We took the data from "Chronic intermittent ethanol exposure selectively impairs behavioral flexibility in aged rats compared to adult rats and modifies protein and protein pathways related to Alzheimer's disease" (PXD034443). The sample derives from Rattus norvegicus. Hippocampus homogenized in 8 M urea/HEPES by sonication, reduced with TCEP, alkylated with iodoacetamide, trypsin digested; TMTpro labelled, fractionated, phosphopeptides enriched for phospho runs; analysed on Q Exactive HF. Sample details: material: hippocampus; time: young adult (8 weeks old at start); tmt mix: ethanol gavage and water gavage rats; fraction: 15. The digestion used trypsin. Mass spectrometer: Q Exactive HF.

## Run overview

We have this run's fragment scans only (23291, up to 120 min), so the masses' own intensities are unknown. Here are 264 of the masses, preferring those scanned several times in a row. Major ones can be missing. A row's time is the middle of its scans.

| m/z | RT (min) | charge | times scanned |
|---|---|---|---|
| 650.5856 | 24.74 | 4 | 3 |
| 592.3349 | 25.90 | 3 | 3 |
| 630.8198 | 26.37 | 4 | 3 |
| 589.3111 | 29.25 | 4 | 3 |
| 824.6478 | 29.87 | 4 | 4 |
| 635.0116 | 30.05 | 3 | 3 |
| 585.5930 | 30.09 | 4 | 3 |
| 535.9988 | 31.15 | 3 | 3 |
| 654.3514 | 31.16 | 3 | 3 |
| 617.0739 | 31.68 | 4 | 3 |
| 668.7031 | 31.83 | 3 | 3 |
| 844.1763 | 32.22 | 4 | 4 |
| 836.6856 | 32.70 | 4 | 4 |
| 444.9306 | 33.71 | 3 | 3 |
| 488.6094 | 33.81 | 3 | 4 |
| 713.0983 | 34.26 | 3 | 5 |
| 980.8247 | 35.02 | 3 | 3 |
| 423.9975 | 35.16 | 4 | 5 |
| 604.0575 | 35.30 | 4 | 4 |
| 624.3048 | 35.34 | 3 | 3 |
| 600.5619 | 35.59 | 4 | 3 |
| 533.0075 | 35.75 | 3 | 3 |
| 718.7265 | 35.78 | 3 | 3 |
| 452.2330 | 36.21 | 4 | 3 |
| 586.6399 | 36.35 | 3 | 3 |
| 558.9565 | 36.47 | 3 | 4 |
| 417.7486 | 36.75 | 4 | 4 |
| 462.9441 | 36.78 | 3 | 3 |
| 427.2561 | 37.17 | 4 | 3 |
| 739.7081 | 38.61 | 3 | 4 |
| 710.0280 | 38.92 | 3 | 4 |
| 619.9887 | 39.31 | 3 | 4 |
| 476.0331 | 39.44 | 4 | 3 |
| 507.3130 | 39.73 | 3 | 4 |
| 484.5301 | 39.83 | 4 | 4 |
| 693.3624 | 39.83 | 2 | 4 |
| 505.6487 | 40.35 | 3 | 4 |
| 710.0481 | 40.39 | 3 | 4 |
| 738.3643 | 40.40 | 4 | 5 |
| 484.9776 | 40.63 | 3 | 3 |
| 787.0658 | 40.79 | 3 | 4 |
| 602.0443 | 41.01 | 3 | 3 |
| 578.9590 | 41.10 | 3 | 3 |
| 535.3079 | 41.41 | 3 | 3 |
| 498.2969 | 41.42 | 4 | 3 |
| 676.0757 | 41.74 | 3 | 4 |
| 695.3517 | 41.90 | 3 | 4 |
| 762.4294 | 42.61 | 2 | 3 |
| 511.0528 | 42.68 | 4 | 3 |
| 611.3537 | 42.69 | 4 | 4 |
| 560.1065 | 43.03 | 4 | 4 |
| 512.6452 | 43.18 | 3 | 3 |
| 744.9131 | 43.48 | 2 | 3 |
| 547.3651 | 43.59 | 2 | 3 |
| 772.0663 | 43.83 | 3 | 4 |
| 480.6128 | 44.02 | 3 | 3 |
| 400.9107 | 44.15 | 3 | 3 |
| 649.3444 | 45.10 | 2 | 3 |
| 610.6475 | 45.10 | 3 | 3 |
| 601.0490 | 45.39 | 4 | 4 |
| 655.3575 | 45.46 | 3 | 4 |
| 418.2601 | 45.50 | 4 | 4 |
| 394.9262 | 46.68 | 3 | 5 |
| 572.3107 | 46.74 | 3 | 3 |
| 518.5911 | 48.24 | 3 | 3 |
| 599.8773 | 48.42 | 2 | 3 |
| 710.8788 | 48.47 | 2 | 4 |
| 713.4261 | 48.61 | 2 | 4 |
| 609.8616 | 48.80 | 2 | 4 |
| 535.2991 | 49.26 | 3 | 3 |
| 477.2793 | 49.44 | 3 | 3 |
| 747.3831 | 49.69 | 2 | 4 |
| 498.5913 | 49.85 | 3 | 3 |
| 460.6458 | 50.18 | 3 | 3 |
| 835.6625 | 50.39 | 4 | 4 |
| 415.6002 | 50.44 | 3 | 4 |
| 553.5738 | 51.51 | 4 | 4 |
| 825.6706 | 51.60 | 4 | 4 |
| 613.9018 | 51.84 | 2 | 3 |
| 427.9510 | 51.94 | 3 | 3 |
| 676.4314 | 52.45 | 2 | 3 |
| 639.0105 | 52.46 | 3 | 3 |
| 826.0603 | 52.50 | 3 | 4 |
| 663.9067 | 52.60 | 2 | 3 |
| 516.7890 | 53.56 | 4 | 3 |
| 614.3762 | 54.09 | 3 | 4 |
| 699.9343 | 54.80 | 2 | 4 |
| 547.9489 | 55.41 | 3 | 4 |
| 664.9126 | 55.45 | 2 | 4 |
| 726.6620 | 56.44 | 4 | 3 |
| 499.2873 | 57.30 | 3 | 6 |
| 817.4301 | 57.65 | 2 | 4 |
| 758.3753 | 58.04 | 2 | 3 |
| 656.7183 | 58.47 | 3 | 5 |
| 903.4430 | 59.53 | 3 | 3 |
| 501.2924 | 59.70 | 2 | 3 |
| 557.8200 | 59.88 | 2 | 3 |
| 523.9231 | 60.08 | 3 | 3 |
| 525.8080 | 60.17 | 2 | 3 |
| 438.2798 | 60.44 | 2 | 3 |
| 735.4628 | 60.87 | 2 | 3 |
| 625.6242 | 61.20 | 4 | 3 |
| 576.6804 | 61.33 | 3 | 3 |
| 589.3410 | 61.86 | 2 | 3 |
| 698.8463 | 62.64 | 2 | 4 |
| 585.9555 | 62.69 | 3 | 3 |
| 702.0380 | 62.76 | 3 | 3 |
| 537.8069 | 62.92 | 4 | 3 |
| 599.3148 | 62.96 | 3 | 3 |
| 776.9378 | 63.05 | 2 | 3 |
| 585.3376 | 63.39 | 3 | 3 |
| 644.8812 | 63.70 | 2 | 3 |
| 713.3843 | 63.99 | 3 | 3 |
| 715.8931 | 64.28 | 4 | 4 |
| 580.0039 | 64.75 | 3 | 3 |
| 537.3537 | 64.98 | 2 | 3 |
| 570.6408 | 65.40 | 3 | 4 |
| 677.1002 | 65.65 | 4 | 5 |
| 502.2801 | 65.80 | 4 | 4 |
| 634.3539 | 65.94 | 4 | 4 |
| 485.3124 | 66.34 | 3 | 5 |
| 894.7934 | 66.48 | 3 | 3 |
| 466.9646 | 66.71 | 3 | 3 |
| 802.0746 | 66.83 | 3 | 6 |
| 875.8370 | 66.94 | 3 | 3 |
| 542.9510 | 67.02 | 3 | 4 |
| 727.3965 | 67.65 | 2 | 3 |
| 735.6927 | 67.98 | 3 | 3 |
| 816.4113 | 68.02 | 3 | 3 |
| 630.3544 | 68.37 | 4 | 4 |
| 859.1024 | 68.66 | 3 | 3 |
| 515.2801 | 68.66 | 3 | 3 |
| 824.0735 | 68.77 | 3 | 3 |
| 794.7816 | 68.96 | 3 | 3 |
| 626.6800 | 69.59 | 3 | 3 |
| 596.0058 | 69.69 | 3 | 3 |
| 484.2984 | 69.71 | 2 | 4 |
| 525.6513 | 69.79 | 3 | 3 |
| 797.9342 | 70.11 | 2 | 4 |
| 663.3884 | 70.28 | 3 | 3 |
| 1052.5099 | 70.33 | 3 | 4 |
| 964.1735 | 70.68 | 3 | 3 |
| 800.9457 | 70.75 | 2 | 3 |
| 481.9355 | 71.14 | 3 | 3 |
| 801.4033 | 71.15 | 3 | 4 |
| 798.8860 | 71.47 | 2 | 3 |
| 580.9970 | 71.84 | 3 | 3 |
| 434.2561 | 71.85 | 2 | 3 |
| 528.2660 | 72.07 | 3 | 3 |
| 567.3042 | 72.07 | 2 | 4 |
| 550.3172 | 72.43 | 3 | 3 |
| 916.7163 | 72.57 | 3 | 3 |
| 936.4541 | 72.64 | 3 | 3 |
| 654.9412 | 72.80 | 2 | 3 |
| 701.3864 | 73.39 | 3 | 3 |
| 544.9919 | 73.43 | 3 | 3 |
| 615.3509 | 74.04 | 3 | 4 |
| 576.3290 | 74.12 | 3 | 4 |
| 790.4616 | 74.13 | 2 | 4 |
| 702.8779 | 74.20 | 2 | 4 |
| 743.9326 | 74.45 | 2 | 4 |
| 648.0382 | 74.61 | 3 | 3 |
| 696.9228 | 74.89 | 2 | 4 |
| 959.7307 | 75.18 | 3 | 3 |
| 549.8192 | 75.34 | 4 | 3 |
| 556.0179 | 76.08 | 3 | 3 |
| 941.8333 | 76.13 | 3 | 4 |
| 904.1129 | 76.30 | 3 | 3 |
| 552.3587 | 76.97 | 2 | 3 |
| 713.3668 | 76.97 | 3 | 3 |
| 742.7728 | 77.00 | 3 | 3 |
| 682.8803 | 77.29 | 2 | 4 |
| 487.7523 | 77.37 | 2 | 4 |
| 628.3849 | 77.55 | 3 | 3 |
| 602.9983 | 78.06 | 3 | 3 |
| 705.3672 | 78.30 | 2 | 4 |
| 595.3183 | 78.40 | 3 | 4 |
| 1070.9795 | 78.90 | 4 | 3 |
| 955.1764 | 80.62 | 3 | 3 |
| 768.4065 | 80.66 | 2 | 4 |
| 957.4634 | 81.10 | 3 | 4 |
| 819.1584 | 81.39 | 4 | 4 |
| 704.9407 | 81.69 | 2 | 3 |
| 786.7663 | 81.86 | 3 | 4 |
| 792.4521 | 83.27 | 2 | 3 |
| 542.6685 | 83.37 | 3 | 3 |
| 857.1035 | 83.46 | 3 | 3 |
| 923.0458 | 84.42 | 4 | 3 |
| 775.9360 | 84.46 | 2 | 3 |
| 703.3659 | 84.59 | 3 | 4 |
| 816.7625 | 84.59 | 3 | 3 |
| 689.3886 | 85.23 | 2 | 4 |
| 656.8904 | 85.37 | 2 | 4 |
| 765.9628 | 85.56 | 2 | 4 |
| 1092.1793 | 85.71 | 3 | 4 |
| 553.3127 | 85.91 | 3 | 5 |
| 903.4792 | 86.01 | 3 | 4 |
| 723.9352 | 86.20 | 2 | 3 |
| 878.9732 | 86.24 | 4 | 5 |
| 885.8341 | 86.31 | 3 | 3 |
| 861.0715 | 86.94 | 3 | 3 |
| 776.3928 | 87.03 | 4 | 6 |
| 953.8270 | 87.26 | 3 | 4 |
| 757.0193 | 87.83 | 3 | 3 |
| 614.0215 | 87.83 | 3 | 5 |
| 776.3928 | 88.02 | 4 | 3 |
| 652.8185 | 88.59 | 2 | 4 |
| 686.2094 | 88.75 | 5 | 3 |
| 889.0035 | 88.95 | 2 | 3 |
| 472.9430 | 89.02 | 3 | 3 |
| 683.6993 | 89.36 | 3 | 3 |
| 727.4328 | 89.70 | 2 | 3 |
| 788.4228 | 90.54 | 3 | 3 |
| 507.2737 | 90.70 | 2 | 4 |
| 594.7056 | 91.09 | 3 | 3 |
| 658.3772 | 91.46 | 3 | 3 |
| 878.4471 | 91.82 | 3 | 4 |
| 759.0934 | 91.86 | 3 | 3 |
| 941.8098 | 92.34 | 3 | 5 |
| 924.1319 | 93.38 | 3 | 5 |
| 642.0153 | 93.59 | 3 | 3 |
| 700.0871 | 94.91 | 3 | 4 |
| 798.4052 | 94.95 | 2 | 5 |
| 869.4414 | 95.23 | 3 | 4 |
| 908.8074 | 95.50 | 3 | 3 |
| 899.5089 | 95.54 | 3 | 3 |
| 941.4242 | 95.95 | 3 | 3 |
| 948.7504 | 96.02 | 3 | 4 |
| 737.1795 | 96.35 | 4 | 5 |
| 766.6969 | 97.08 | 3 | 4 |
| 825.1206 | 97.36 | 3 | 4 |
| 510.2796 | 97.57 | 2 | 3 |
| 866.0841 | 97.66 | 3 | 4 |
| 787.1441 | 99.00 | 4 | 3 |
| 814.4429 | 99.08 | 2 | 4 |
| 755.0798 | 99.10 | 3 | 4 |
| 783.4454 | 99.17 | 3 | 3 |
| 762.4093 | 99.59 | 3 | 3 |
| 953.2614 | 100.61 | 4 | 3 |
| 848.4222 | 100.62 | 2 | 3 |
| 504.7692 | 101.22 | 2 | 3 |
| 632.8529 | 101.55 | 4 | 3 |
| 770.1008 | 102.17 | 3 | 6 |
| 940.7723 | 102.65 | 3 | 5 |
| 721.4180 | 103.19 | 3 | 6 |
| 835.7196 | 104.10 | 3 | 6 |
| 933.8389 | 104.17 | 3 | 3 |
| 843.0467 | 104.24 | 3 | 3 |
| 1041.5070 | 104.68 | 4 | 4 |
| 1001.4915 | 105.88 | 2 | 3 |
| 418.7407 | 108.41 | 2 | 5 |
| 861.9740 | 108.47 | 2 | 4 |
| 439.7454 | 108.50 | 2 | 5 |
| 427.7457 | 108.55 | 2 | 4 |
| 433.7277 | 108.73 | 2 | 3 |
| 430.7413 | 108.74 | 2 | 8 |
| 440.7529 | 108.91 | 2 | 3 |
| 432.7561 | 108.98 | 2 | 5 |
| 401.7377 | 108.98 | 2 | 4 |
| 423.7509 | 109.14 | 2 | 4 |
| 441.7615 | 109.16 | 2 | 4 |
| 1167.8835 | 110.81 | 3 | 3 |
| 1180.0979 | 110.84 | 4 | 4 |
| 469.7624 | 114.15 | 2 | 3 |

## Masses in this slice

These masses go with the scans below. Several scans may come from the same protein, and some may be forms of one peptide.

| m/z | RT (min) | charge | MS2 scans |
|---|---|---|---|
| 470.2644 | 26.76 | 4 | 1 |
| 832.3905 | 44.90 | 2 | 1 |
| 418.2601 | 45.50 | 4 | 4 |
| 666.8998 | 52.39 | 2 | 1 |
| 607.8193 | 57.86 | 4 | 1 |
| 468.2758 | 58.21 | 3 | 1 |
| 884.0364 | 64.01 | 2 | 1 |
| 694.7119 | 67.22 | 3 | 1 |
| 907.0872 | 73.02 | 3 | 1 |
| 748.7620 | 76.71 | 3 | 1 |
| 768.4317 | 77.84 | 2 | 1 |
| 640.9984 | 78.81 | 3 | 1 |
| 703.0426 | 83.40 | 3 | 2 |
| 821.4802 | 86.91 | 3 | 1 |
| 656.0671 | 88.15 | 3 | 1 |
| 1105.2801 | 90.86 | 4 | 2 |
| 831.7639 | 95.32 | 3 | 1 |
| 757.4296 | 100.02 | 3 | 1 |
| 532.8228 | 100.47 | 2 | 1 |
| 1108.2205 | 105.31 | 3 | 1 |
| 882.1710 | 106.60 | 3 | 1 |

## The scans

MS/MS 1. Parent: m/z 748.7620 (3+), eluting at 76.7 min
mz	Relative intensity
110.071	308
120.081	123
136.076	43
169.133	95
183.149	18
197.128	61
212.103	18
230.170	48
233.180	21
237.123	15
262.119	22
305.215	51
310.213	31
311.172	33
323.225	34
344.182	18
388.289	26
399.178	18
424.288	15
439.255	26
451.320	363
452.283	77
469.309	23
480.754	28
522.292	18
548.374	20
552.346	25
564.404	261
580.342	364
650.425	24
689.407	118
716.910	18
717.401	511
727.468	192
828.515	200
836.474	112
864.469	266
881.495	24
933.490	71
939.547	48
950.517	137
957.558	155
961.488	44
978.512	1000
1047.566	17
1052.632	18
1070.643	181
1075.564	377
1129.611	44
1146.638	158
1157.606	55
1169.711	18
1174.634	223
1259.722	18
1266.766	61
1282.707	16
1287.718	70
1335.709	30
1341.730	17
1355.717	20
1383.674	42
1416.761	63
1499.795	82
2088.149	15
Candidate: [+304.2071]-FQHFNPVLETYIK[+304.2071]
Probability correct: 99%
Also possible: none in contention
Labelled peaks: 110.071 (imm H), 120.081 (imm F), 136.076 (imm Y), 169.133 (PV-CO internal), 197.128 (PV internal), 212.103 (NP internal), 262.119 (FN internal), 305.215 (whole tag), 310.213 (PVL internal), 311.172 (NPV internal), 344.182 (LET internal), 399.178 (HFN internal), 424.288 (a(1)), 439.255 (PVLE internal), 451.320 (y(1)), 452.283 (b(1)), 480.754 (b(5)-H2O²⁺), 552.346 (a(2)), 564.404 (y(2)), 580.342 (b(2)), 689.407 (a(3)), 717.401 (b(3)), 727.468 (y(3)), 828.515 (y(4)), 836.474 (a(4)), 864.469 (b(4)), 939.547 (y(5)-H2O), 950.517 (a(5)), 957.558 (y(5)), 961.488 (b(5)-NH3), 978.512 (b(5)), 1047.566 (a(6)), 1052.632 (y(6)-H2O), 1070.643 (y(6)), 1075.564 (b(6)), 1146.638 (a(7)), 1157.606 (b(7)-NH3), 1169.711 (y(7)), 1174.634 (b(7)), 1259.722 (a(8)), 1266.766 (y(8)), 1287.718 (b(8)), 1416.761 (b(9)), 1499.795 (b(10)-H2O)

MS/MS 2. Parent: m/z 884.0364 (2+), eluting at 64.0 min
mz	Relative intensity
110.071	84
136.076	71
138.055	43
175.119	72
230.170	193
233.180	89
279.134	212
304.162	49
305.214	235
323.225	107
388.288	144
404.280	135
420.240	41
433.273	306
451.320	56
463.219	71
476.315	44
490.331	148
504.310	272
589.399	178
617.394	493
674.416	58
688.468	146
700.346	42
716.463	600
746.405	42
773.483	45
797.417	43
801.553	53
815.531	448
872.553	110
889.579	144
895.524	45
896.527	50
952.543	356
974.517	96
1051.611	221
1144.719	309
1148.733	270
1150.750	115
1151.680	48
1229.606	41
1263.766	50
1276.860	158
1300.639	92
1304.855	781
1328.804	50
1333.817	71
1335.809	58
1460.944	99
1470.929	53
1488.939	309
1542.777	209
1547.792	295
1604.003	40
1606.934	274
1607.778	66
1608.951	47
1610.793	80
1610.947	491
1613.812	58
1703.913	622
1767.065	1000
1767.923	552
Candidate: [+304.2071]-QALVVGK[+304.2071]PSPY
Probability correct: 99%
Also possible: none in contention
Labelled peaks: 136.076 (imm Y), 279.134 (y(2)), 305.214 (whole tag), 433.273 (b(1)), 463.219 (y(4)), 476.315 (a(2)), 504.310 (b(2)), 589.399 (a(3)), 617.394 (b(3)), 674.416 (GK[+304.2071]PS internal), 688.468 (a(4)), 716.463 (b(4)), 815.531 (b(5)), 872.553 (b(6)), 895.524 (y(5)), 896.527 (y(5) isotope), 952.543 (y(6)), 1051.611 (y(7)), 1263.766 (y(9)), 1276.860 (a(7)), 1304.855 (b(7)), 1460.944 (a(9)), 1470.929 (b(9)-H2O), 1488.939 (b(9)), 1767.065 (precursor)

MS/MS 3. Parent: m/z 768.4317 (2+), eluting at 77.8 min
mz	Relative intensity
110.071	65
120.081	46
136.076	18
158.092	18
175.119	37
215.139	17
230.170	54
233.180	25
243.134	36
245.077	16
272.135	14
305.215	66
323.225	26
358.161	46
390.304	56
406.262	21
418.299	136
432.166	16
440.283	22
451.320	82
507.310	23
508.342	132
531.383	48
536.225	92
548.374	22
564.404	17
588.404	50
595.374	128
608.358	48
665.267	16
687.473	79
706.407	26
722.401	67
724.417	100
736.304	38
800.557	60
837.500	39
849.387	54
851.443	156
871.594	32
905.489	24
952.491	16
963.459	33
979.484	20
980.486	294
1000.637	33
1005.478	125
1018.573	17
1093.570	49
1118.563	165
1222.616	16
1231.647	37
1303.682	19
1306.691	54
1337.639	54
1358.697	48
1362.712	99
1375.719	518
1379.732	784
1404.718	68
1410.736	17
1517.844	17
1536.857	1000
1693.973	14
Candidate: [+304.2071]-LLGVLAESC[+57.0215]GGR
Probability correct: 99%
Also possible: none in contention
Labelled peaks: 158.092 (y(1)-NH3), 175.119 (y(1)), 272.135 (y(3)-NH3), 305.215 (whole tag), 390.304 (a(1)), 418.299 (b(1)), 432.166 (y(4)-NH3), 531.383 (b(2)), 536.225 (y(5)), 588.404 (b(3)), 665.267 (y(6)), 687.473 (b(4)), 736.304 (y(7)), 800.557 (b(5)), 849.387 (y(8)), 871.594 (b(6)), 1000.637 (b(7)), 1005.478 (y(10)), 1118.563 (y(11))

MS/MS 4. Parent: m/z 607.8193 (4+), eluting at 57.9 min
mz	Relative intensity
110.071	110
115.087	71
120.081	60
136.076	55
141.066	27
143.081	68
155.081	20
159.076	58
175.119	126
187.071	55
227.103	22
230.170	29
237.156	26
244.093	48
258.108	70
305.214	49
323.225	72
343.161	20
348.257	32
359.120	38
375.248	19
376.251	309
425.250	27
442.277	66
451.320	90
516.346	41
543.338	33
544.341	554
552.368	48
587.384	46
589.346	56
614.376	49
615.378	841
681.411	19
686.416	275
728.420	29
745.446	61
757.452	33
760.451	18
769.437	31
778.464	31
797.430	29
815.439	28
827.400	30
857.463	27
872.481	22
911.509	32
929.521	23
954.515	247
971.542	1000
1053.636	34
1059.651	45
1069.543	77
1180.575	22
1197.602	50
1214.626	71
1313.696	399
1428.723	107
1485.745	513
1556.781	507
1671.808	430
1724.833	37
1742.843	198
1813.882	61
Candidate: [+304.2071]-APAAAADAGDVQDPERFPGLR
Probability correct: 99%
Also possible: none in contention
Labelled peaks: 115.087 (AA-CO internal), 120.081 (imm F), 143.081 (AA internal), 155.081 (PG internal), 159.076 (AD-CO internal), 175.119 (y(1)), 187.071 (AD internal), 227.103 (PE internal), 244.093 (QD internal), 258.108 (AAD internal), 305.214 (whole tag), 343.161 (DVQ internal), 348.257 (a(1)), 359.120 (DAGD internal), 376.251 (b(1)), 425.250 (y(4)-NH3), 442.277 (y(4)), 516.346 (a(3)), 544.341 (b(3)), 587.384 (a(4)), 589.346 (y(5)), 615.378 (b(4)), 686.416 (b(5)), 728.420 (y(6)-NH3), 745.446 (y(6)), 757.452 (b(6)), 827.400 (y(15)-H2O²⁺), 857.463 (y(7)-NH3), 872.481 (b(7)), 954.515 (y(8)-NH3), 971.542 (y(8)), 1069.543 (y(9)-NH3), 1197.602 (y(10)-NH3), 1214.626 (b(11)), 1313.696 (y(11)), 1428.723 (y(12)), 1485.745 (y(13)), 1556.781 (y(14)), 1671.808 (y(15)), 1724.833 (y(16)-H2O), 1742.843 (y(16)), 1813.882 (y(17))

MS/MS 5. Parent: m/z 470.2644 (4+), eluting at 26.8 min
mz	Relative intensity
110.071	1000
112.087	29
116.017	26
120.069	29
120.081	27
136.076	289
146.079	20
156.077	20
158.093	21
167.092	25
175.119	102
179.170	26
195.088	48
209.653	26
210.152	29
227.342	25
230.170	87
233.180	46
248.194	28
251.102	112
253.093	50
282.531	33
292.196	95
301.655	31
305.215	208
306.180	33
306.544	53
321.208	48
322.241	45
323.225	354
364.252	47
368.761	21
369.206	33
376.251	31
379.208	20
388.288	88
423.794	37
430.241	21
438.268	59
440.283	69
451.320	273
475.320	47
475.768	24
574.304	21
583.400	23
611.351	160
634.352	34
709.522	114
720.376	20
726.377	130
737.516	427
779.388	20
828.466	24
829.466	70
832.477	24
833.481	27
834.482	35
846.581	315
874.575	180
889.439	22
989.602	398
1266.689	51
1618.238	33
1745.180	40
Candidate: [+304.2071]-K[+304.2071]HDYDC[+57.0215]K[+304.2071]
Probability correct: 99%
Also possible: none in contention
Labelled peaks: 110.071 (imm H), 136.076 (imm Y), 253.093 (HD internal), 292.196 (b(2)³⁺), 305.215 (whole tag), 306.180 (y(2)²⁺), 451.320 (y(1)), 611.351 (y(2)), 634.352 (b(5)²⁺), 709.522 (a(1)), 726.377 (y(3)), 737.516 (b(1)), 846.581 (a(2)), 874.575 (b(2)), 889.439 (y(4)), 989.602 (b(3))

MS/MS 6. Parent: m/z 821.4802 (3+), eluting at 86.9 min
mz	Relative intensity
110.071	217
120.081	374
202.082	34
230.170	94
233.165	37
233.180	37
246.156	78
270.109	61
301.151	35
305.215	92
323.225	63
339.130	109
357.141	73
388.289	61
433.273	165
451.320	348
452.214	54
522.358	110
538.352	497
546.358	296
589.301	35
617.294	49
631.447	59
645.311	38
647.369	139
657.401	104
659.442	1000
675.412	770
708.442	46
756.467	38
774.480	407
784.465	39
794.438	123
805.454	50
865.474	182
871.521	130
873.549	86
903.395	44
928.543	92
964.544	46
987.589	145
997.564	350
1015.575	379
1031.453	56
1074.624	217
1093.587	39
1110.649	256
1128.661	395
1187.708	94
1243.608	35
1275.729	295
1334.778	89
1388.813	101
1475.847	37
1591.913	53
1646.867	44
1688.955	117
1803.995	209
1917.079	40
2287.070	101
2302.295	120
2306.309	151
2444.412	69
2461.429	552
Candidate: [+304.2071]-QLLPDGSLFISNVVHSK[+304.2071]
Probability correct: 99%
Also possible: none in contention
Labelled peaks: 110.071 (imm H), 120.081 (imm F), 202.082 (SN internal), 270.109 (PDG internal), 301.151 (SNV internal), 305.215 (whole tag), 357.141 (PDGS internal), 433.273 (b(1)), 451.320 (y(1)), 538.352 (y(2)), 546.358 (b(2)), 617.294 (PDGSLF internal), 631.447 (a(3)), 657.401 (y(3)-H2O), 659.442 (b(3)), 675.412 (y(3)), 756.467 (y(4)-H2O), 774.480 (y(4)), 871.521 (b(5)), 873.549 (y(5)), 928.543 (b(6)), 987.589 (y(6)), 997.564 (b(7)-H2O), 1015.575 (b(7)), 1074.624 (y(7)), 1110.649 (b(8)-H2O), 1128.661 (b(8)), 1187.708 (y(8)), 1275.729 (b(9)), 1334.778 (y(9)), 1388.813 (b(10)), 1475.847 (b(11)), 1591.913 (y(12)), 1688.955 (b(13)), 1803.995 (y(14)), 1917.079 (y(15))

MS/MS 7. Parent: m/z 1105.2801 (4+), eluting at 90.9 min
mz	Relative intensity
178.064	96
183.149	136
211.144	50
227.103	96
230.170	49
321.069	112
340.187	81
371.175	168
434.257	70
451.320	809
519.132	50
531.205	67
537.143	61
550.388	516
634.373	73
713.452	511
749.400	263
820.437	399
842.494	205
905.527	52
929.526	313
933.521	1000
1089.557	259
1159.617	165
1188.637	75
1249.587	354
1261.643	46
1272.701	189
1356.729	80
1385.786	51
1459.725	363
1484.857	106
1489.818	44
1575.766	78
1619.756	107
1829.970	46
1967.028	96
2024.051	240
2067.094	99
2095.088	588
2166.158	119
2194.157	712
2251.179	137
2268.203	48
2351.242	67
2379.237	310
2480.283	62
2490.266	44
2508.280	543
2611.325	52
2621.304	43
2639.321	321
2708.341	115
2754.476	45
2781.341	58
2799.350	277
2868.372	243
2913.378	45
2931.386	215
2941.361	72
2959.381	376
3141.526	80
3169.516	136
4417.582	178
Candidate: [+304.2071]-ESIDALPEILVTEDHGAVGQEMC[+57.0215]C[+57.0215]PIC[+57.0215]C[+57.0215]SEYVK[+304.2071]
Probability correct: 99%
Also possible: none in contention
Labelled peaks: 183.149 (LP-CO internal), 211.144 (LP internal), 227.103 (PE internal), 321.069 (C[+57.0215]C[+57.0215] internal), 340.187 (LPE internal), 371.175 (C[+57.0215]PI internal), 434.257 (b(1)), 451.320 (y(1)), 531.205 (C[+57.0215]C[+57.0215]PI internal), 537.143 (C[+57.0215]C[+57.0215]SE internal), 550.388 (y(2)), 634.373 (b(3)), 713.452 (y(3)), 749.400 (b(4)), 820.437 (b(5)), 842.494 (y(4)), 905.527 (a(6)), 929.526 (y(5)), 933.521 (b(6)), 1089.557 (y(6)), 1159.617 (b(8)), 1249.587 (y(7)), 1272.701 (b(9)), 1385.786 (b(10)), 1459.725 (y(9)), 1484.857 (b(11)), 1619.756 (y(10)), 1829.970 (b(14)), 1967.028 (b(15)), 2024.051 (b(16)), 2067.094 (a(17)), 2095.088 (b(17)), 2166.158 (a(18)), 2194.157 (b(18)), 2251.179 (b(19)), 2351.242 (a(20)), 2379.237 (b(20)), 2480.283 (a(21)), 2490.266 (b(21)-H2O), 2508.280 (b(21)), 2611.325 (a(22)), 2621.304 (b(22)-H2O), 2639.321 (b(22)), 2781.341 (b(23)-H2O), 2799.350 (b(23)), 2931.386 (a(24)), 2941.361 (b(24)-H2O), 2959.381 (b(24)), 3141.526 (a(26)), 3169.516 (b(26))

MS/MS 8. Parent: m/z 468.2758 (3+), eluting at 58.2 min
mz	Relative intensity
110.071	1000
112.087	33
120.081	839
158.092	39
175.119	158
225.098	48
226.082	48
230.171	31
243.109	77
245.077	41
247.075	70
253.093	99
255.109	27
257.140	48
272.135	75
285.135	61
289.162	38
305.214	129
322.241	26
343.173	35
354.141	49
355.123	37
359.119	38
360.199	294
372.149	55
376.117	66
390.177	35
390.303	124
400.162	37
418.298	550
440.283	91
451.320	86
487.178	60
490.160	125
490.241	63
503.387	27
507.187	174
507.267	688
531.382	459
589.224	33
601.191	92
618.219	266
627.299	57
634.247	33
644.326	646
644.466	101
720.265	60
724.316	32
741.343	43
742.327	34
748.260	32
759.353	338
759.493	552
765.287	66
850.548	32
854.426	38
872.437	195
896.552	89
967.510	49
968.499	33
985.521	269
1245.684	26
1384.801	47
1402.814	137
Candidate: [+304.2071]-ILLDHFANR
Probability correct: 50%
Also possible: [+304.2071]-LLLDHFANR - 50%
Labelled peaks (best match): 110.071 (imm H), 112.087 (imm R-NH3), 120.081 (imm F), 158.092 (y(1)-NH3), 175.119 (y(1)), 225.098 (DH-CO internal), 253.093 (DH internal), 257.140 (HF-CO internal), 272.135 (y(2)-NH3), 285.135 (HF internal), 289.162 (y(2)), 305.214 (whole tag), 343.173 (y(3)-NH3), 360.199 (y(3)), 390.303 (a(1)), 400.162 (DHF internal), 418.298 (b(1)), 490.241 (y(4)-NH3), 503.387 (a(2)), 507.267 (y(4)), 531.382 (b(2)), 627.299 (y(5)-NH3), 644.326 (y(5)), 644.466 (b(3)), 741.343 (y(6)-H2O), 742.327 (y(6)-NH3), 759.353 (y(6)), 759.493 (b(4)), 854.426 (y(7)-H2O), 872.437 (y(7)), 896.552 (b(5)), 967.510 (y(8)-H2O), 968.499 (y(8)-NH3), 985.521 (y(8)), 1402.814 (precursor)

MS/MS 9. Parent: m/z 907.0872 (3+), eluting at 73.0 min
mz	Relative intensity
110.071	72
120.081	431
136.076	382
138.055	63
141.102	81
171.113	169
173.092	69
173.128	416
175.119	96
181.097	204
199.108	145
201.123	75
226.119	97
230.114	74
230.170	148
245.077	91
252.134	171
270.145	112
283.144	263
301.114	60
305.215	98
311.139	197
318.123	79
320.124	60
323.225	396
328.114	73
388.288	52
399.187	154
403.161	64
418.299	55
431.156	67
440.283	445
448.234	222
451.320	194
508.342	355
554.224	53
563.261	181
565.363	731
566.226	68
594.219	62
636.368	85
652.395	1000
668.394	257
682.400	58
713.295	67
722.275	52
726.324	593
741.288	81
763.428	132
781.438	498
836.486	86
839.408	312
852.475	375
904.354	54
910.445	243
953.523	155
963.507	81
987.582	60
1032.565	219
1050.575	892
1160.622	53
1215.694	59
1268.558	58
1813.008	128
Candidate: FYFNGEYAGFDETQPTAESGGK[+304.2071]
Probability correct: 90%
Also possible: none in contention
Labelled peaks: 120.081 (imm F), 136.076 (imm Y), 171.113 (PT-CO internal), 173.092 (TA internal), 181.097 (PT-H2O internal), 199.108 (PT internal), 226.119 (QP internal), 230.114 (TQ internal), 245.077 (DE internal), 252.134 (PTA-H2O internal), 270.145 (PTA internal), 283.144 (a(2)), 301.114 (NGE internal), 305.215 (whole tag), 311.139 (b(2)), 320.124 (GFD internal), 399.187 (PTAE internal), 451.320 (y(1)), 508.342 (y(2)), 565.363 (y(3)), 652.395 (y(4)), 741.288 (b(6)-NH3), 763.428 (y(5)-H2O), 781.438 (y(5)), 852.475 (y(6)), 904.354 (b(7)-NH3), 953.523 (y(7)), 1032.565 (y(8)-H2O), 1050.575 (y(8)), 1160.622 (y(9)-H2O)

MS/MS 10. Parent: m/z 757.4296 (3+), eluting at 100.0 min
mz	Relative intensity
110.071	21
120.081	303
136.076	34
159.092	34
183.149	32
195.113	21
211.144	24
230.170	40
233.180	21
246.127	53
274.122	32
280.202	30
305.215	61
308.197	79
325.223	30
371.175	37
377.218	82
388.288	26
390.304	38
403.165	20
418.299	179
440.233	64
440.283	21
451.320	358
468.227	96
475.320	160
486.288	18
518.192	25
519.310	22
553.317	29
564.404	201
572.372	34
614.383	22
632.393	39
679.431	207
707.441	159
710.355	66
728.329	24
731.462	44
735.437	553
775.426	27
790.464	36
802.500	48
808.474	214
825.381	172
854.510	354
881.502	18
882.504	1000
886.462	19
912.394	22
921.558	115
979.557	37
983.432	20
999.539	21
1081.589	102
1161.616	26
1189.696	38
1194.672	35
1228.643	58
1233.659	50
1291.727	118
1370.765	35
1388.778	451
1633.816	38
Candidate: [+304.2071]-IGPYFPPLC[+57.0215]LEDLK[+304.2071]
Probability correct: 99%
Also possible: none in contention
Labelled peaks: 120.081 (imm F), 136.076 (imm Y), 183.149 (PL-CO internal), 195.113 (PP internal), 211.144 (PL internal), 246.127 (LC[+57.0215]-CO internal), 274.122 (LC[+57.0215] internal), 305.215 (whole tag), 308.197 (PPL internal), 371.175 (PLC[+57.0215] internal), 390.304 (a(1)), 403.165 (C[+57.0215]LE internal), 418.299 (b(1)), 451.320 (y(1)), 468.227 (PPLC[+57.0215] internal), 475.320 (b(2)), 518.192 (C[+57.0215]LED internal), 564.404 (y(2)), 572.372 (b(3)), 679.431 (y(3)), 707.441 (a(4)), 710.355 (PPLC[+57.0215]LE internal), 728.329 (PLC[+57.0215]LED internal), 735.437 (b(4)), 790.464 (y(4)-H2O), 808.474 (y(4)), 854.510 (a(5)), 882.504 (b(5)), 921.558 (y(5)), 979.557 (b(6)), 1081.589 (y(6)), 1189.696 (b(8)), 1194.672 (y(7)), 1291.727 (y(8)), 1370.765 (y(9)-H2O), 1388.778 (y(9))

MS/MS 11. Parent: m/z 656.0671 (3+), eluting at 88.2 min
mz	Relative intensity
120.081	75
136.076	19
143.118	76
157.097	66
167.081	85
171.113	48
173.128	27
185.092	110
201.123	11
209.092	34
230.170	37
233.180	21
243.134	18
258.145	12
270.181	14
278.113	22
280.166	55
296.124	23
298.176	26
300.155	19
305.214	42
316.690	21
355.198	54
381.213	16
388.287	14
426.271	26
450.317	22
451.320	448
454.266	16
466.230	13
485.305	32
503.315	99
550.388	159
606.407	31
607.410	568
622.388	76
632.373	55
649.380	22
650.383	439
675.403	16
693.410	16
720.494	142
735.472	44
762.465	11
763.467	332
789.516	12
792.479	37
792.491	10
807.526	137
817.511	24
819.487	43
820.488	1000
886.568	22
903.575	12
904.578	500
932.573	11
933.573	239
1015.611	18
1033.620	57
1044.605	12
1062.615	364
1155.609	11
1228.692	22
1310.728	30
Candidate: [+304.2071]-PTFIGIEPSLGVK[+304.2071]
Probability correct: 99%
Also possible: none in contention
Labelled peaks: 120.081 (imm F), 143.118 (IG-CO internal), 157.097 (GV internal), 167.081 (PS-H2O internal), 171.113 (IG internal), 173.128 (SL-CO internal), 185.092 (PS internal), 201.123 (SL internal), 243.134 (IE internal), 258.145 (SLG internal), 270.181 (LGV internal), 280.166 (PSL-H2O internal), 298.176 (PSL internal), 300.155 (GIE internal), 305.214 (whole tag), 355.198 (PSLG internal), 451.320 (y(1)), 454.266 (PSLGV internal), 485.305 (b(2)-H2O), 503.315 (b(2)), 550.388 (y(2)), 607.410 (y(3)), 622.388 (a(3)), 632.373 (b(3)-H2O), 650.383 (b(3)), 720.494 (y(4)), 735.472 (a(4)), 763.467 (b(4)), 789.516 (y(5)-H2O), 792.491 (a(5)), 807.526 (y(5)), 820.488 (b(5)), 886.568 (y(6)-H2O), 904.578 (y(6)), 933.573 (b(6)), 1015.611 (y(7)-H2O), 1033.620 (y(7)), 1044.605 (b(7)-H2O), 1062.615 (b(7)), 1228.692 (b(9)-H2O)

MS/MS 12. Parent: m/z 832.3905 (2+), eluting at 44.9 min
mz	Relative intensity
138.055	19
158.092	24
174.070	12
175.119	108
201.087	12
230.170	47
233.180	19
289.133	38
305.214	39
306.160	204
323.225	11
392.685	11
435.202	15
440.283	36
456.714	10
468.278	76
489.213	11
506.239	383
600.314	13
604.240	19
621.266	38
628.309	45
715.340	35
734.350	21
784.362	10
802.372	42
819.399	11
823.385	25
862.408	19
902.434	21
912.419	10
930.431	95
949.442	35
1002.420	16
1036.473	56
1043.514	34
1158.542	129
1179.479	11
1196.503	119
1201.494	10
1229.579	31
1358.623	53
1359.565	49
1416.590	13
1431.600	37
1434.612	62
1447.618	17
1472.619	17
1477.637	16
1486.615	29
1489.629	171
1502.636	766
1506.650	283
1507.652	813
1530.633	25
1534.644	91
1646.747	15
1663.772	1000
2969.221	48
Candidate: [+304.2071]-YC[+57.0215]SSQIDAEMR
Probability correct: 99%
Also possible: none in contention
Labelled peaks: 158.092 (y(1)-NH3), 175.119 (y(1)), 289.133 (y(2)-NH3), 305.214 (whole tag), 306.160 (y(2)), 435.202 (y(3)), 440.283 (a(1)), 468.278 (b(1)), 489.213 (y(4)-NH3), 506.239 (y(4)), 600.314 (a(2)), 604.240 (y(5)-NH3), 621.266 (y(5)), 628.309 (b(2)), 715.340 (b(3)), 734.350 (y(6)), 784.362 (b(4)-H2O), 802.372 (b(4)), 823.385 (precursor-H2O²⁺), 862.408 (y(7)), 902.434 (a(5)), 912.419 (b(5)-H2O), 930.431 (b(5)), 949.442 (y(8)), 1036.473 (y(9)), 1043.514 (b(6)), 1158.542 (b(7)), 1179.479 (y(10)-NH3), 1196.503 (y(10)), 1229.579 (b(8)), 1358.623 (b(9)), 1663.772 (precursor)

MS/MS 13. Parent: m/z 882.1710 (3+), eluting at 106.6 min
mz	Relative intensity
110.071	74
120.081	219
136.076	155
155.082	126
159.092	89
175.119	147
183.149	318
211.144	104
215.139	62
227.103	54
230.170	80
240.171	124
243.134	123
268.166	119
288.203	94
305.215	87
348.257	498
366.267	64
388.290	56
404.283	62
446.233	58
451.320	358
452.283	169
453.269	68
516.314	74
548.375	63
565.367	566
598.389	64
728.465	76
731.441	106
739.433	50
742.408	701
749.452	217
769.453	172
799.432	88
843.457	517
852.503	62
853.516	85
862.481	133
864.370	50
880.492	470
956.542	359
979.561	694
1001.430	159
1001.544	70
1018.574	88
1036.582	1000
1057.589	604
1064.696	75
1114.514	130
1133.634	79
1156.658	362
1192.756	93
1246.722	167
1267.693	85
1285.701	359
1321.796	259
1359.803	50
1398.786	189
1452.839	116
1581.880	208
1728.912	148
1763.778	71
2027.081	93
Candidate: [+304.2071]-FIPSMVGPILEVTLTPEVELR
Probability correct: 99%
Also possible: none in contention
Labelled peaks: 120.081 (imm F), 155.082 (GP internal), 175.119 (y(1)), 183.149 (IP-CO internal), 211.144 (IP internal), 215.139 (TL internal), 227.103 (PE internal), 243.134 (LE internal), 268.166 (GPI internal), 288.203 (y(2)), 305.215 (whole tag), 452.283 (b(1)), 453.269 (PILE internal), 516.314 (y(4)), 565.367 (b(2)), 731.441 (b(4)-H2O), 742.408 (y(6)), 749.452 (b(4)), 843.457 (y(7)), 852.503 (a(5)), 862.481 (b(5)-H2O), 880.492 (b(5)), 956.542 (y(8)), 979.561 (b(6)), 1018.574 (b(7)-H2O), 1036.582 (b(7)), 1057.589 (y(9)), 1133.634 (b(8)), 1156.658 (y(10)), 1246.722 (b(9)), 1267.693 (y(11)-H2O), 1285.701 (y(11)), 1359.803 (b(10)), 1398.786 (y(12))

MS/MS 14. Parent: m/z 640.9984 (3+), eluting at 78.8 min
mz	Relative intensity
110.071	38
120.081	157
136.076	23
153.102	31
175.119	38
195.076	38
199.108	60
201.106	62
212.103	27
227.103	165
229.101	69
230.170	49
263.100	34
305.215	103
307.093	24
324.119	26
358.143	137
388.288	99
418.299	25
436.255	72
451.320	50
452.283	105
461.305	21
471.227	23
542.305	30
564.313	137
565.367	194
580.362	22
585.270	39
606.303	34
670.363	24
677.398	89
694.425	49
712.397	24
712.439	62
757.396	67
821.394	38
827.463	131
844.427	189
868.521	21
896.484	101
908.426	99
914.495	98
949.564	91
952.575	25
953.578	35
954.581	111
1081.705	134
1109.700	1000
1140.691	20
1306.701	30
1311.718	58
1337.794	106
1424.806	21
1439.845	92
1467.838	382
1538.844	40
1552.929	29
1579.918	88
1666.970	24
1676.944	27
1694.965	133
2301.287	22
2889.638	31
Candidate: [+304.2071]-FLFDSVSSQNM[+15.9949]GLR
Probability correct: 99%
Also possible: none in contention
Labelled peaks: 120.081 (imm F), 175.119 (y(1)), 305.215 (whole tag), 452.283 (b(1)), 542.305 (y(5)-CH4SO), 565.367 (b(2)), 606.303 (y(5)), 670.363 (y(6)-CH4SO), 694.425 (b(3)-H2O), 712.439 (b(3)), 757.396 (y(7)-CH4SO), 821.394 (y(7)), 827.463 (b(4)), 844.427 (y(8)-CH4SO), 896.484 (b(5)-H2O), 908.426 (y(8)), 914.495 (b(5))

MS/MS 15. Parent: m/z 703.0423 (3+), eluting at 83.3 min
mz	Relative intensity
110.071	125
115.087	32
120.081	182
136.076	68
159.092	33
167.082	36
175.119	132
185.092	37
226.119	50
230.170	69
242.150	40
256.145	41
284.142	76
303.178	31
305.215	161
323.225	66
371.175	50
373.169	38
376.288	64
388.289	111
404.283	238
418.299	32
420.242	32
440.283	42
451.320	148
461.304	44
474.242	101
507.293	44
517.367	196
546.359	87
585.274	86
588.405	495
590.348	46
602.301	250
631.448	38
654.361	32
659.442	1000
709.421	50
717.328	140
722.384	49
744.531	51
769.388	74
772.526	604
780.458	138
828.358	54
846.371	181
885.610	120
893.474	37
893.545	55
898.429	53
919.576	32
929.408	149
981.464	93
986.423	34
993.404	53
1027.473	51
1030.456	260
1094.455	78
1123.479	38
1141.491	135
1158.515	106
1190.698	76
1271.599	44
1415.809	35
Candidate: [+304.2071]-VIAALLQTM[+15.9949]EDQGNQR
Probability correct: 99%
Also possible: none in contention
Labelled peaks: 175.119 (y(1)), 242.150 (LQ internal), 303.178 (y(2)), 305.215 (whole tag), 376.288 (a(1)), 404.283 (b(1)), 474.242 (y(4)), 517.367 (b(2)), 585.274 (y(5)-NH3), 588.405 (b(3)), 602.301 (y(5)), 631.448 (a(4)), 659.442 (b(4)), 717.328 (y(6)), 744.531 (a(5)), 772.526 (b(5)), 828.358 (y(7)-H2O), 846.371 (y(7)), 885.610 (b(6)), 929.408 (y(8)-CH4SO), 993.404 (y(8)), 1030.456 (y(9)-CH4SO), 1094.455 (y(9)), 1158.515 (y(10)-CH4SO), 1271.599 (y(11)-CH4SO)

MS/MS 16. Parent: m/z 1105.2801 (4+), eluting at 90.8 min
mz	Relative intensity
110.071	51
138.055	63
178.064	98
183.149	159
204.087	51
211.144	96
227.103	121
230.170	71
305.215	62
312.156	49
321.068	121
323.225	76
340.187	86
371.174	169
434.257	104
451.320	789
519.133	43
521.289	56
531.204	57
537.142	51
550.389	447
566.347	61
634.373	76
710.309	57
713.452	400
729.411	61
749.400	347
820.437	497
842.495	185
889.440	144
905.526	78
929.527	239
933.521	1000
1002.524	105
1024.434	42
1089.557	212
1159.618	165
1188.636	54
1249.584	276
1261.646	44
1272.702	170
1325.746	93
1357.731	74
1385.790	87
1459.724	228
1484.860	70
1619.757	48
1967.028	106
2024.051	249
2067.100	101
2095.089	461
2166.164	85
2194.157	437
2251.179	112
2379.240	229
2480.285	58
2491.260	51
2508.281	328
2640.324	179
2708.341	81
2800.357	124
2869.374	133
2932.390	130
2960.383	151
The same precursor as scan 7 and at about the same time. The peaks in common include scan 7's y(2), y(3), y(4), y(5), y(6), y(7), y(9) and y(10).
Candidate: [+304.2071]-ESIDALPEILVTEDHGAVGQEMC[+57.0215]C[+57.0215]PIC[+57.0215]C[+57.0215]SEYVK[+304.2071]
Probability correct: 99%
Also possible: none in contention
Labelled peaks: 110.071 (imm H), 183.149 (LP-CO internal), 211.144 (LP internal), 227.103 (PE internal), 305.215 (whole tag), 321.068 (C[+57.0215]C[+57.0215] internal), 340.187 (LPE internal), 371.174 (C[+57.0215]PI internal), 434.257 (b(1)), 451.320 (y(1)), 521.289 (b(2)), 531.204 (C[+57.0215]C[+57.0215]PI internal), 537.142 (C[+57.0215]C[+57.0215]SE internal), 550.389 (y(2)), 634.373 (b(3)), 713.452 (y(3)), 749.400 (b(4)), 820.437 (b(5)), 842.495 (y(4)), 905.526 (a(6)), 929.527 (y(5)), 933.521 (b(6)), 1089.557 (y(6)), 1159.618 (b(8)), 1249.584 (y(7)), 1272.702 (b(9)), 1385.790 (b(10)), 1459.724 (y(9)), 1484.860 (b(11)), 1619.757 (y(10)), 1967.028 (b(15)), 2024.051 (b(16)), 2067.100 (a(17)), 2095.089 (b(17)), 2166.164 (a(18)), 2194.157 (b(18)), 2251.179 (b(19)), 2379.240 (b(20)), 2480.285 (a(21)), 2491.260 (b(21)-NH3), 2508.281 (b(21))

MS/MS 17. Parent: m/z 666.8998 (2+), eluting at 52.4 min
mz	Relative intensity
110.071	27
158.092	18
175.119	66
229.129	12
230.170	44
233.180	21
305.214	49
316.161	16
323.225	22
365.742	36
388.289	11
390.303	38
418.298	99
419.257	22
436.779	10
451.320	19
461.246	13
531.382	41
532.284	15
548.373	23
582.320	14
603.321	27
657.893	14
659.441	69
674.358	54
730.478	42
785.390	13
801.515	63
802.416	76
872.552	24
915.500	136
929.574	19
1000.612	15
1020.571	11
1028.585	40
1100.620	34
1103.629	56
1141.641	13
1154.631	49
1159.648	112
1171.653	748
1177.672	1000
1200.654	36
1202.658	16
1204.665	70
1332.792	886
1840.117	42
Candidate: [+304.2071]-LLQAAAGASAR
Probability correct: 99%
Also possible: none in contention
Labelled peaks: 158.092 (y(1)-NH3), 175.119 (y(1)), 229.129 (y(2)-NH3), 305.214 (whole tag), 316.161 (y(3)-NH3), 390.303 (a(1)), 418.298 (b(1)), 461.246 (y(5)), 531.382 (b(2)), 532.284 (y(6)), 603.321 (y(7)), 657.893 (precursor-H2O²⁺), 659.441 (b(3)), 674.358 (y(8)), 730.478 (b(4)), 785.390 (y(9)-NH3), 801.515 (b(5)), 802.416 (y(9)), 872.552 (b(6)), 915.500 (y(10)), 929.574 (b(7)), 1000.612 (b(8)), 1332.792 (precursor)

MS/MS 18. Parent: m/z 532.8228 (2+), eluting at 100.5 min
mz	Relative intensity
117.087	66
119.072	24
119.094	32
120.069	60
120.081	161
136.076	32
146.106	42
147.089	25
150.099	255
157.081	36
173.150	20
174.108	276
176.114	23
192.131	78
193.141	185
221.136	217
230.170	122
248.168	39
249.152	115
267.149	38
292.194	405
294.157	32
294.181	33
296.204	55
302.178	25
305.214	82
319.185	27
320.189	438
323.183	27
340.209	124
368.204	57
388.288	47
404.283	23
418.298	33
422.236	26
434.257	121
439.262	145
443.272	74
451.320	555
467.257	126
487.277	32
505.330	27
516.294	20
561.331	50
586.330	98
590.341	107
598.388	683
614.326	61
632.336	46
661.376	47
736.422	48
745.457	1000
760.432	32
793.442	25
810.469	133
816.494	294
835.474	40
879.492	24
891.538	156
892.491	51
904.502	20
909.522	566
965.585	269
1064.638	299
Candidate: no confident match

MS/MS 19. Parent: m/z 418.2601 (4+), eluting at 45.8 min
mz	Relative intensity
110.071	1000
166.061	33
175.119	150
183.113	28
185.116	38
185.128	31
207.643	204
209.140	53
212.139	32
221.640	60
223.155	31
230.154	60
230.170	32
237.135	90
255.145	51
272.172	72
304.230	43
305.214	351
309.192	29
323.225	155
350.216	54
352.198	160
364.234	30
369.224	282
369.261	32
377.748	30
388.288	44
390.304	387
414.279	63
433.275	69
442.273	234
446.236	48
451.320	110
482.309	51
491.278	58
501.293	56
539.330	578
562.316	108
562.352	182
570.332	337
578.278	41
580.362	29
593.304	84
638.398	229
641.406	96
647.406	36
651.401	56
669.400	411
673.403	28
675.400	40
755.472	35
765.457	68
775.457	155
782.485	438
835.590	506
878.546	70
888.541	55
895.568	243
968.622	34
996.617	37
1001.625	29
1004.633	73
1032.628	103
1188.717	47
Candidate: [+304.2071]-HQVLLHVGLPPR
Probability correct: 99%
Also possible: none in contention
Labelled peaks: 110.071 (imm H), 175.119 (y(1)), 185.116 (y(3)²⁺), 209.140 (HV-CO internal), 221.640 (b(1)²⁺), 237.135 (HV internal), 255.145 (y(2)-NH3), 272.172 (y(2)), 305.214 (whole tag), 352.198 (y(3)-NH3), 364.234 (LLH internal), 369.224 (y(3)), 414.279 (a(1)), 442.273 (b(1)), 482.309 (y(4)), 539.330 (y(5)), 570.332 (b(2)), 638.398 (y(6)), 641.406 (a(3)), 651.401 (b(9)²⁺), 669.400 (b(3)), 765.457 (b(4)-NH3), 775.457 (y(7)), 782.485 (b(4)), 878.546 (b(5)-NH3), 888.541 (y(8)), 895.568 (b(5)), 1001.625 (y(9)), 1004.633 (a(6)), 1032.628 (b(6)), 1188.717 (b(8))

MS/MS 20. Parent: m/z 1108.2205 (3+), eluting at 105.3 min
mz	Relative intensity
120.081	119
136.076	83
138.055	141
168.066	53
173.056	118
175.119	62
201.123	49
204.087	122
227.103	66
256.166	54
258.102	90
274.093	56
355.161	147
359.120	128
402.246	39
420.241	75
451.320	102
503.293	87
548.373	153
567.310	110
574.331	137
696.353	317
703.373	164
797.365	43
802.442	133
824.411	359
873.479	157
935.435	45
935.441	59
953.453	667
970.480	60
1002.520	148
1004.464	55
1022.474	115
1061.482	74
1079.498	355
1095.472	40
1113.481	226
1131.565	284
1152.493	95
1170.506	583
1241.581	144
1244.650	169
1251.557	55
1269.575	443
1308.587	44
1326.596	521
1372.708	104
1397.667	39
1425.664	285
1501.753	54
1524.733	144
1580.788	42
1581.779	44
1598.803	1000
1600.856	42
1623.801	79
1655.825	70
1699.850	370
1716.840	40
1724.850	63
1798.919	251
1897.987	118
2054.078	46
Candidate: [+304.2071]-DFEQEC[+57.0215]GVGVVVTPEQIEEAVEATINR
Probability correct: 99%
Also possible: none in contention
Labelled peaks: 120.081 (imm F), 175.119 (y(1)), 201.123 (VT internal), 227.103 (PE internal), 256.166 (VGV internal), 355.161 (PEQ internal), 402.246 (y(3)), 420.241 (b(1)), 503.293 (y(4)), 567.310 (b(2)), 574.331 (y(5)), 696.353 (b(3)), 703.373 (y(6)), 802.442 (y(7)), 824.411 (b(4)), 873.479 (y(8)), 935.441 (b(5)-H2O), 953.453 (b(5)), 1002.520 (y(9)), 1095.472 (b(6)-H2O), 1113.481 (b(6)), 1131.565 (y(10)), 1152.493 (b(7)-H2O), 1170.506 (b(7)), 1241.581 (a(8)), 1244.650 (y(11)), 1251.557 (b(8)-H2O), 1269.575 (b(8)), 1308.587 (b(9)-H2O), 1326.596 (b(9)), 1372.708 (y(12)), 1397.667 (a(10)), 1425.664 (b(10)), 1501.753 (y(13)), 1524.733 (b(11)), 1580.788 (y(14)-H2O), 1581.779 (y(14)-NH3), 1598.803 (y(14)), 1623.801 (b(12)), 1699.850 (y(15)), 1724.850 (b(13)), 1798.919 (y(16)), 1897.987 (y(17)), 2054.078 (y(19))

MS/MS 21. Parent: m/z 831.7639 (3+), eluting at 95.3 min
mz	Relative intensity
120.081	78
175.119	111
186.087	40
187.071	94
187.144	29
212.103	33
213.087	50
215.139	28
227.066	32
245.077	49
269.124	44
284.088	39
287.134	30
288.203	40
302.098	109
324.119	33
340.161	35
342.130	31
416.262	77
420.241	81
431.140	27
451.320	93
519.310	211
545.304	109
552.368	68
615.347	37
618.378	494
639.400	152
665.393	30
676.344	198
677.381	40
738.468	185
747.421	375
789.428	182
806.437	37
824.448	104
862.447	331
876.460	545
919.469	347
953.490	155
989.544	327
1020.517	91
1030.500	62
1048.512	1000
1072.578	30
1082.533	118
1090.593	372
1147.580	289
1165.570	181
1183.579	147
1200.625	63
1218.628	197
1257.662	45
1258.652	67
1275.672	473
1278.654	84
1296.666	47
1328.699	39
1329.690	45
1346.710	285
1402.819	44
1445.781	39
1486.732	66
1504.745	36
Candidate: [+304.2071]-DVVEN[+0.9840]GEVAGQTLSLMEQLR
Probability correct: 99%
Also possible: none in contention
Labelled peaks: 175.119 (y(1)), 186.087 (GQ internal), 187.071 (GE internal), 187.144 (TL-CO internal), 215.139 (TL internal), 227.066 (EN[+0.9840]-H2O internal), 245.077 (EN[+0.9840] internal), 269.124 (GQT-H2O internal), 284.088 (EN[+0.9840]G-H2O internal), 287.134 (GQT internal), 288.203 (y(2)), 302.098 (EN[+0.9840]G internal), 416.262 (y(3)), 420.241 (b(1)), 431.140 (EN[+0.9840]GE internal), 519.310 (b(2)), 545.304 (y(4)), 618.378 (b(3)), 676.344 (y(5)), 747.421 (b(4)), 789.428 (y(6)), 862.447 (b(5)), 876.460 (y(7)), 919.469 (b(6)), 989.544 (y(8)), 1020.517 (a(7)), 1030.500 (b(7)-H2O), 1048.512 (b(7)), 1072.578 (y(9)-H2O), 1090.593 (y(9)), 1147.580 (b(8)), 1218.628 (b(9)), 1257.662 (y(11)-H2O), 1258.652 (y(11)-NH3), 1275.672 (y(11)), 1328.699 (y(12)-H2O), 1329.690 (y(12)-NH3), 1346.710 (y(12)), 1445.781 (y(13)), 1486.732 (b(12)-H2O), 1504.745 (b(12))

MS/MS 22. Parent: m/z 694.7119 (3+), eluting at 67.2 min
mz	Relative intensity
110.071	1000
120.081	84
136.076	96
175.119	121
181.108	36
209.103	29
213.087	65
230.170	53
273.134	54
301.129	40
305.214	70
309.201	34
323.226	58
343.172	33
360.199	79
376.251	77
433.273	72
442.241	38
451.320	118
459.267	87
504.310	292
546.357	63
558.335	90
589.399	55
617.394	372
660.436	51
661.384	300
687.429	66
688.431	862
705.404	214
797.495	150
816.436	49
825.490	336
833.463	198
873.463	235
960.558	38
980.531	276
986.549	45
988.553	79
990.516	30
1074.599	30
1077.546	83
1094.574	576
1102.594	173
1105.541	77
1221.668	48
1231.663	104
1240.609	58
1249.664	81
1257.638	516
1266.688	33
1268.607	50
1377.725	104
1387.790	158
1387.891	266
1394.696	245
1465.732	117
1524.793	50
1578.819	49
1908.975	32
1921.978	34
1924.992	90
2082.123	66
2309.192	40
Candidate: [+304.2071]-AQLAHYNFQFVVGQR
Probability correct: 99%
Also possible: none in contention
Labelled peaks: 110.071 (imm H), 120.081 (imm F), 136.076 (imm Y), 175.119 (y(1)), 181.108 (AH-CO internal), 209.103 (AH internal), 273.134 (HY-CO internal), 301.129 (HY internal), 305.214 (whole tag), 343.172 (y(3)-NH3), 360.199 (y(3)), 376.251 (b(1)), 442.241 (y(4)-NH3), 459.267 (y(4)), 504.310 (b(2)), 558.335 (y(5)), 589.399 (a(3)), 617.394 (b(3)), 660.436 (a(4)), 688.431 (b(4)), 705.404 (y(6)), 797.495 (a(5)), 816.436 (y(7)-NH3), 825.490 (b(5)), 833.463 (y(7)), 960.558 (a(6)), 980.531 (y(8)), 988.553 (b(6)), 1074.599 (a(7)), 1077.546 (y(9)-NH3), 1094.574 (y(9)), 1102.594 (b(7)), 1221.668 (a(8)), 1231.663 (b(8)-H2O), 1240.609 (y(10)-NH3), 1249.664 (b(8)), 1257.638 (y(10)), 1377.725 (b(9)), 1394.696 (y(11)), 1465.732 (y(12)), 1524.793 (b(10)), 1578.819 (y(13)), 2082.123 (precursor)

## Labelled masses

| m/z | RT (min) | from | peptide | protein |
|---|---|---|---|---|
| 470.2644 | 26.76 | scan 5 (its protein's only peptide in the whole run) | [+304.2071]-K[+304.2071]HDYDC[+57.0215]K[+304.2071] | Ccdc50 (rests on one peptide) |
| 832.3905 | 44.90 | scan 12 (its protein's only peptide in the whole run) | [+304.2071]-YC[+57.0215]SSQIDAEMR | Gc (rests on one peptide) |
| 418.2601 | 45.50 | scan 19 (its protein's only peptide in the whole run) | [+304.2071]-HQVLLHVGLPPR | Cntfr (rests on one peptide) |
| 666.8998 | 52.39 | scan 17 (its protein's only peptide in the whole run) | [+304.2071]-LLQAAAGASAR | Mms19 (rests on one peptide) |
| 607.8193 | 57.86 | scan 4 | [+304.2071]-APAAAADAGDVQDPERFPGLR | C19h1orf198 |
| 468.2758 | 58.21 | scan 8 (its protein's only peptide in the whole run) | [+304.2071]-ILLDHFANR (I or L uncertain) | Notch2 (or a close relative) (rests on one peptide) |
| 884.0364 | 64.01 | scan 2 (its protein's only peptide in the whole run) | [+304.2071]-QALVVGK[+304.2071]PSPY | Pdxp (rests on one peptide) |
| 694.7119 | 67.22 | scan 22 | [+304.2071]-AQLAHYNFQFVVGQR | Tars2 |
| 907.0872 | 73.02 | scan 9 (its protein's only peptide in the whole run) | FYFNGEYAGFDETQPTAESGGK[+304.2071] | Psph (rests on one peptide) |
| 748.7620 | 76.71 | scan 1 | [+304.2071]-FQHFNPVLETYIK[+304.2071] | Dock1 |
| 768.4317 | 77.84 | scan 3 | [+304.2071]-LLGVLAESC[+57.0215]GGR | Tars2 |
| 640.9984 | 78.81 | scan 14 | [+304.2071]-FLFDSVSSQNM[+15.9949]GLR | Ipo5 |
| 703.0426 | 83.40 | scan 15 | [+304.2071]-VIAALLQTM[+15.9949]EDQGNQR | Ipo5 |
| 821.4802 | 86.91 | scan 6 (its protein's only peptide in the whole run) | [+304.2071]-QLLPDGSLFISNVVHSK[+304.2071] | Neo1 (rests on one peptide) |
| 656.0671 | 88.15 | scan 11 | [+304.2071]-PTFIGIEPSLGVK[+304.2071] | Bcat1 |
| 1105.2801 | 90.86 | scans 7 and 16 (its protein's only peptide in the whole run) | [+304.2071]-ESIDALPEILVTEDHGAVGQEMC[+57.0215]C[+57.0215]PIC[+57.0215]C[+57.0215]SEYVK[+304.2071] | Pja1 (rests on one peptide) |
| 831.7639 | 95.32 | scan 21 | [+304.2071]-DVVEN[+0.9840]GEVAGQTLSLMEQLR | Qars1 |
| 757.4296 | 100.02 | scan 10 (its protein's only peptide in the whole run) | [+304.2071]-IGPYFPPLC[+57.0215]LEDLK[+304.2071] | Lipase maturation factor (A6HD36) (rests on one peptide) |
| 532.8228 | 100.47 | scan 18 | not assigned | - |
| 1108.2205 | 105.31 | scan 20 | [+304.2071]-DFEQEC[+57.0215]GVGVVVTPEQIEEAVEATINR | Qars1 |
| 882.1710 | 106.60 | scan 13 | [+304.2071]-FIPSMVGPILEVTLTPEVELR | a variant or close relative of Dock1 |

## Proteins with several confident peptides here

- Scans 1 and 13: 2 peptides of Dedicator of cyto-kinesis 1 (Dock1, A0ABK0LYE1) or of its close relatives.
- Scans 3 and 22: 2 peptides of Threonine--tRNA ligase, mitochondrial (Tars2, Q68FW7). These scans cover residues 600-611 and 665-679 of its 723 residues.
- Scans 14 and 15: 2 peptides of Importin 5 (Ipo5, A0ABK0LAL4). These scans cover residues 280-293 and 587-602 of its 1242 residues.
- Scans 20 and 21: 2 peptides of Glutamine--tRNA ligase (Qars1, Q66H61). These scans cover residues 106-132 and 206-225 of its 775 residues.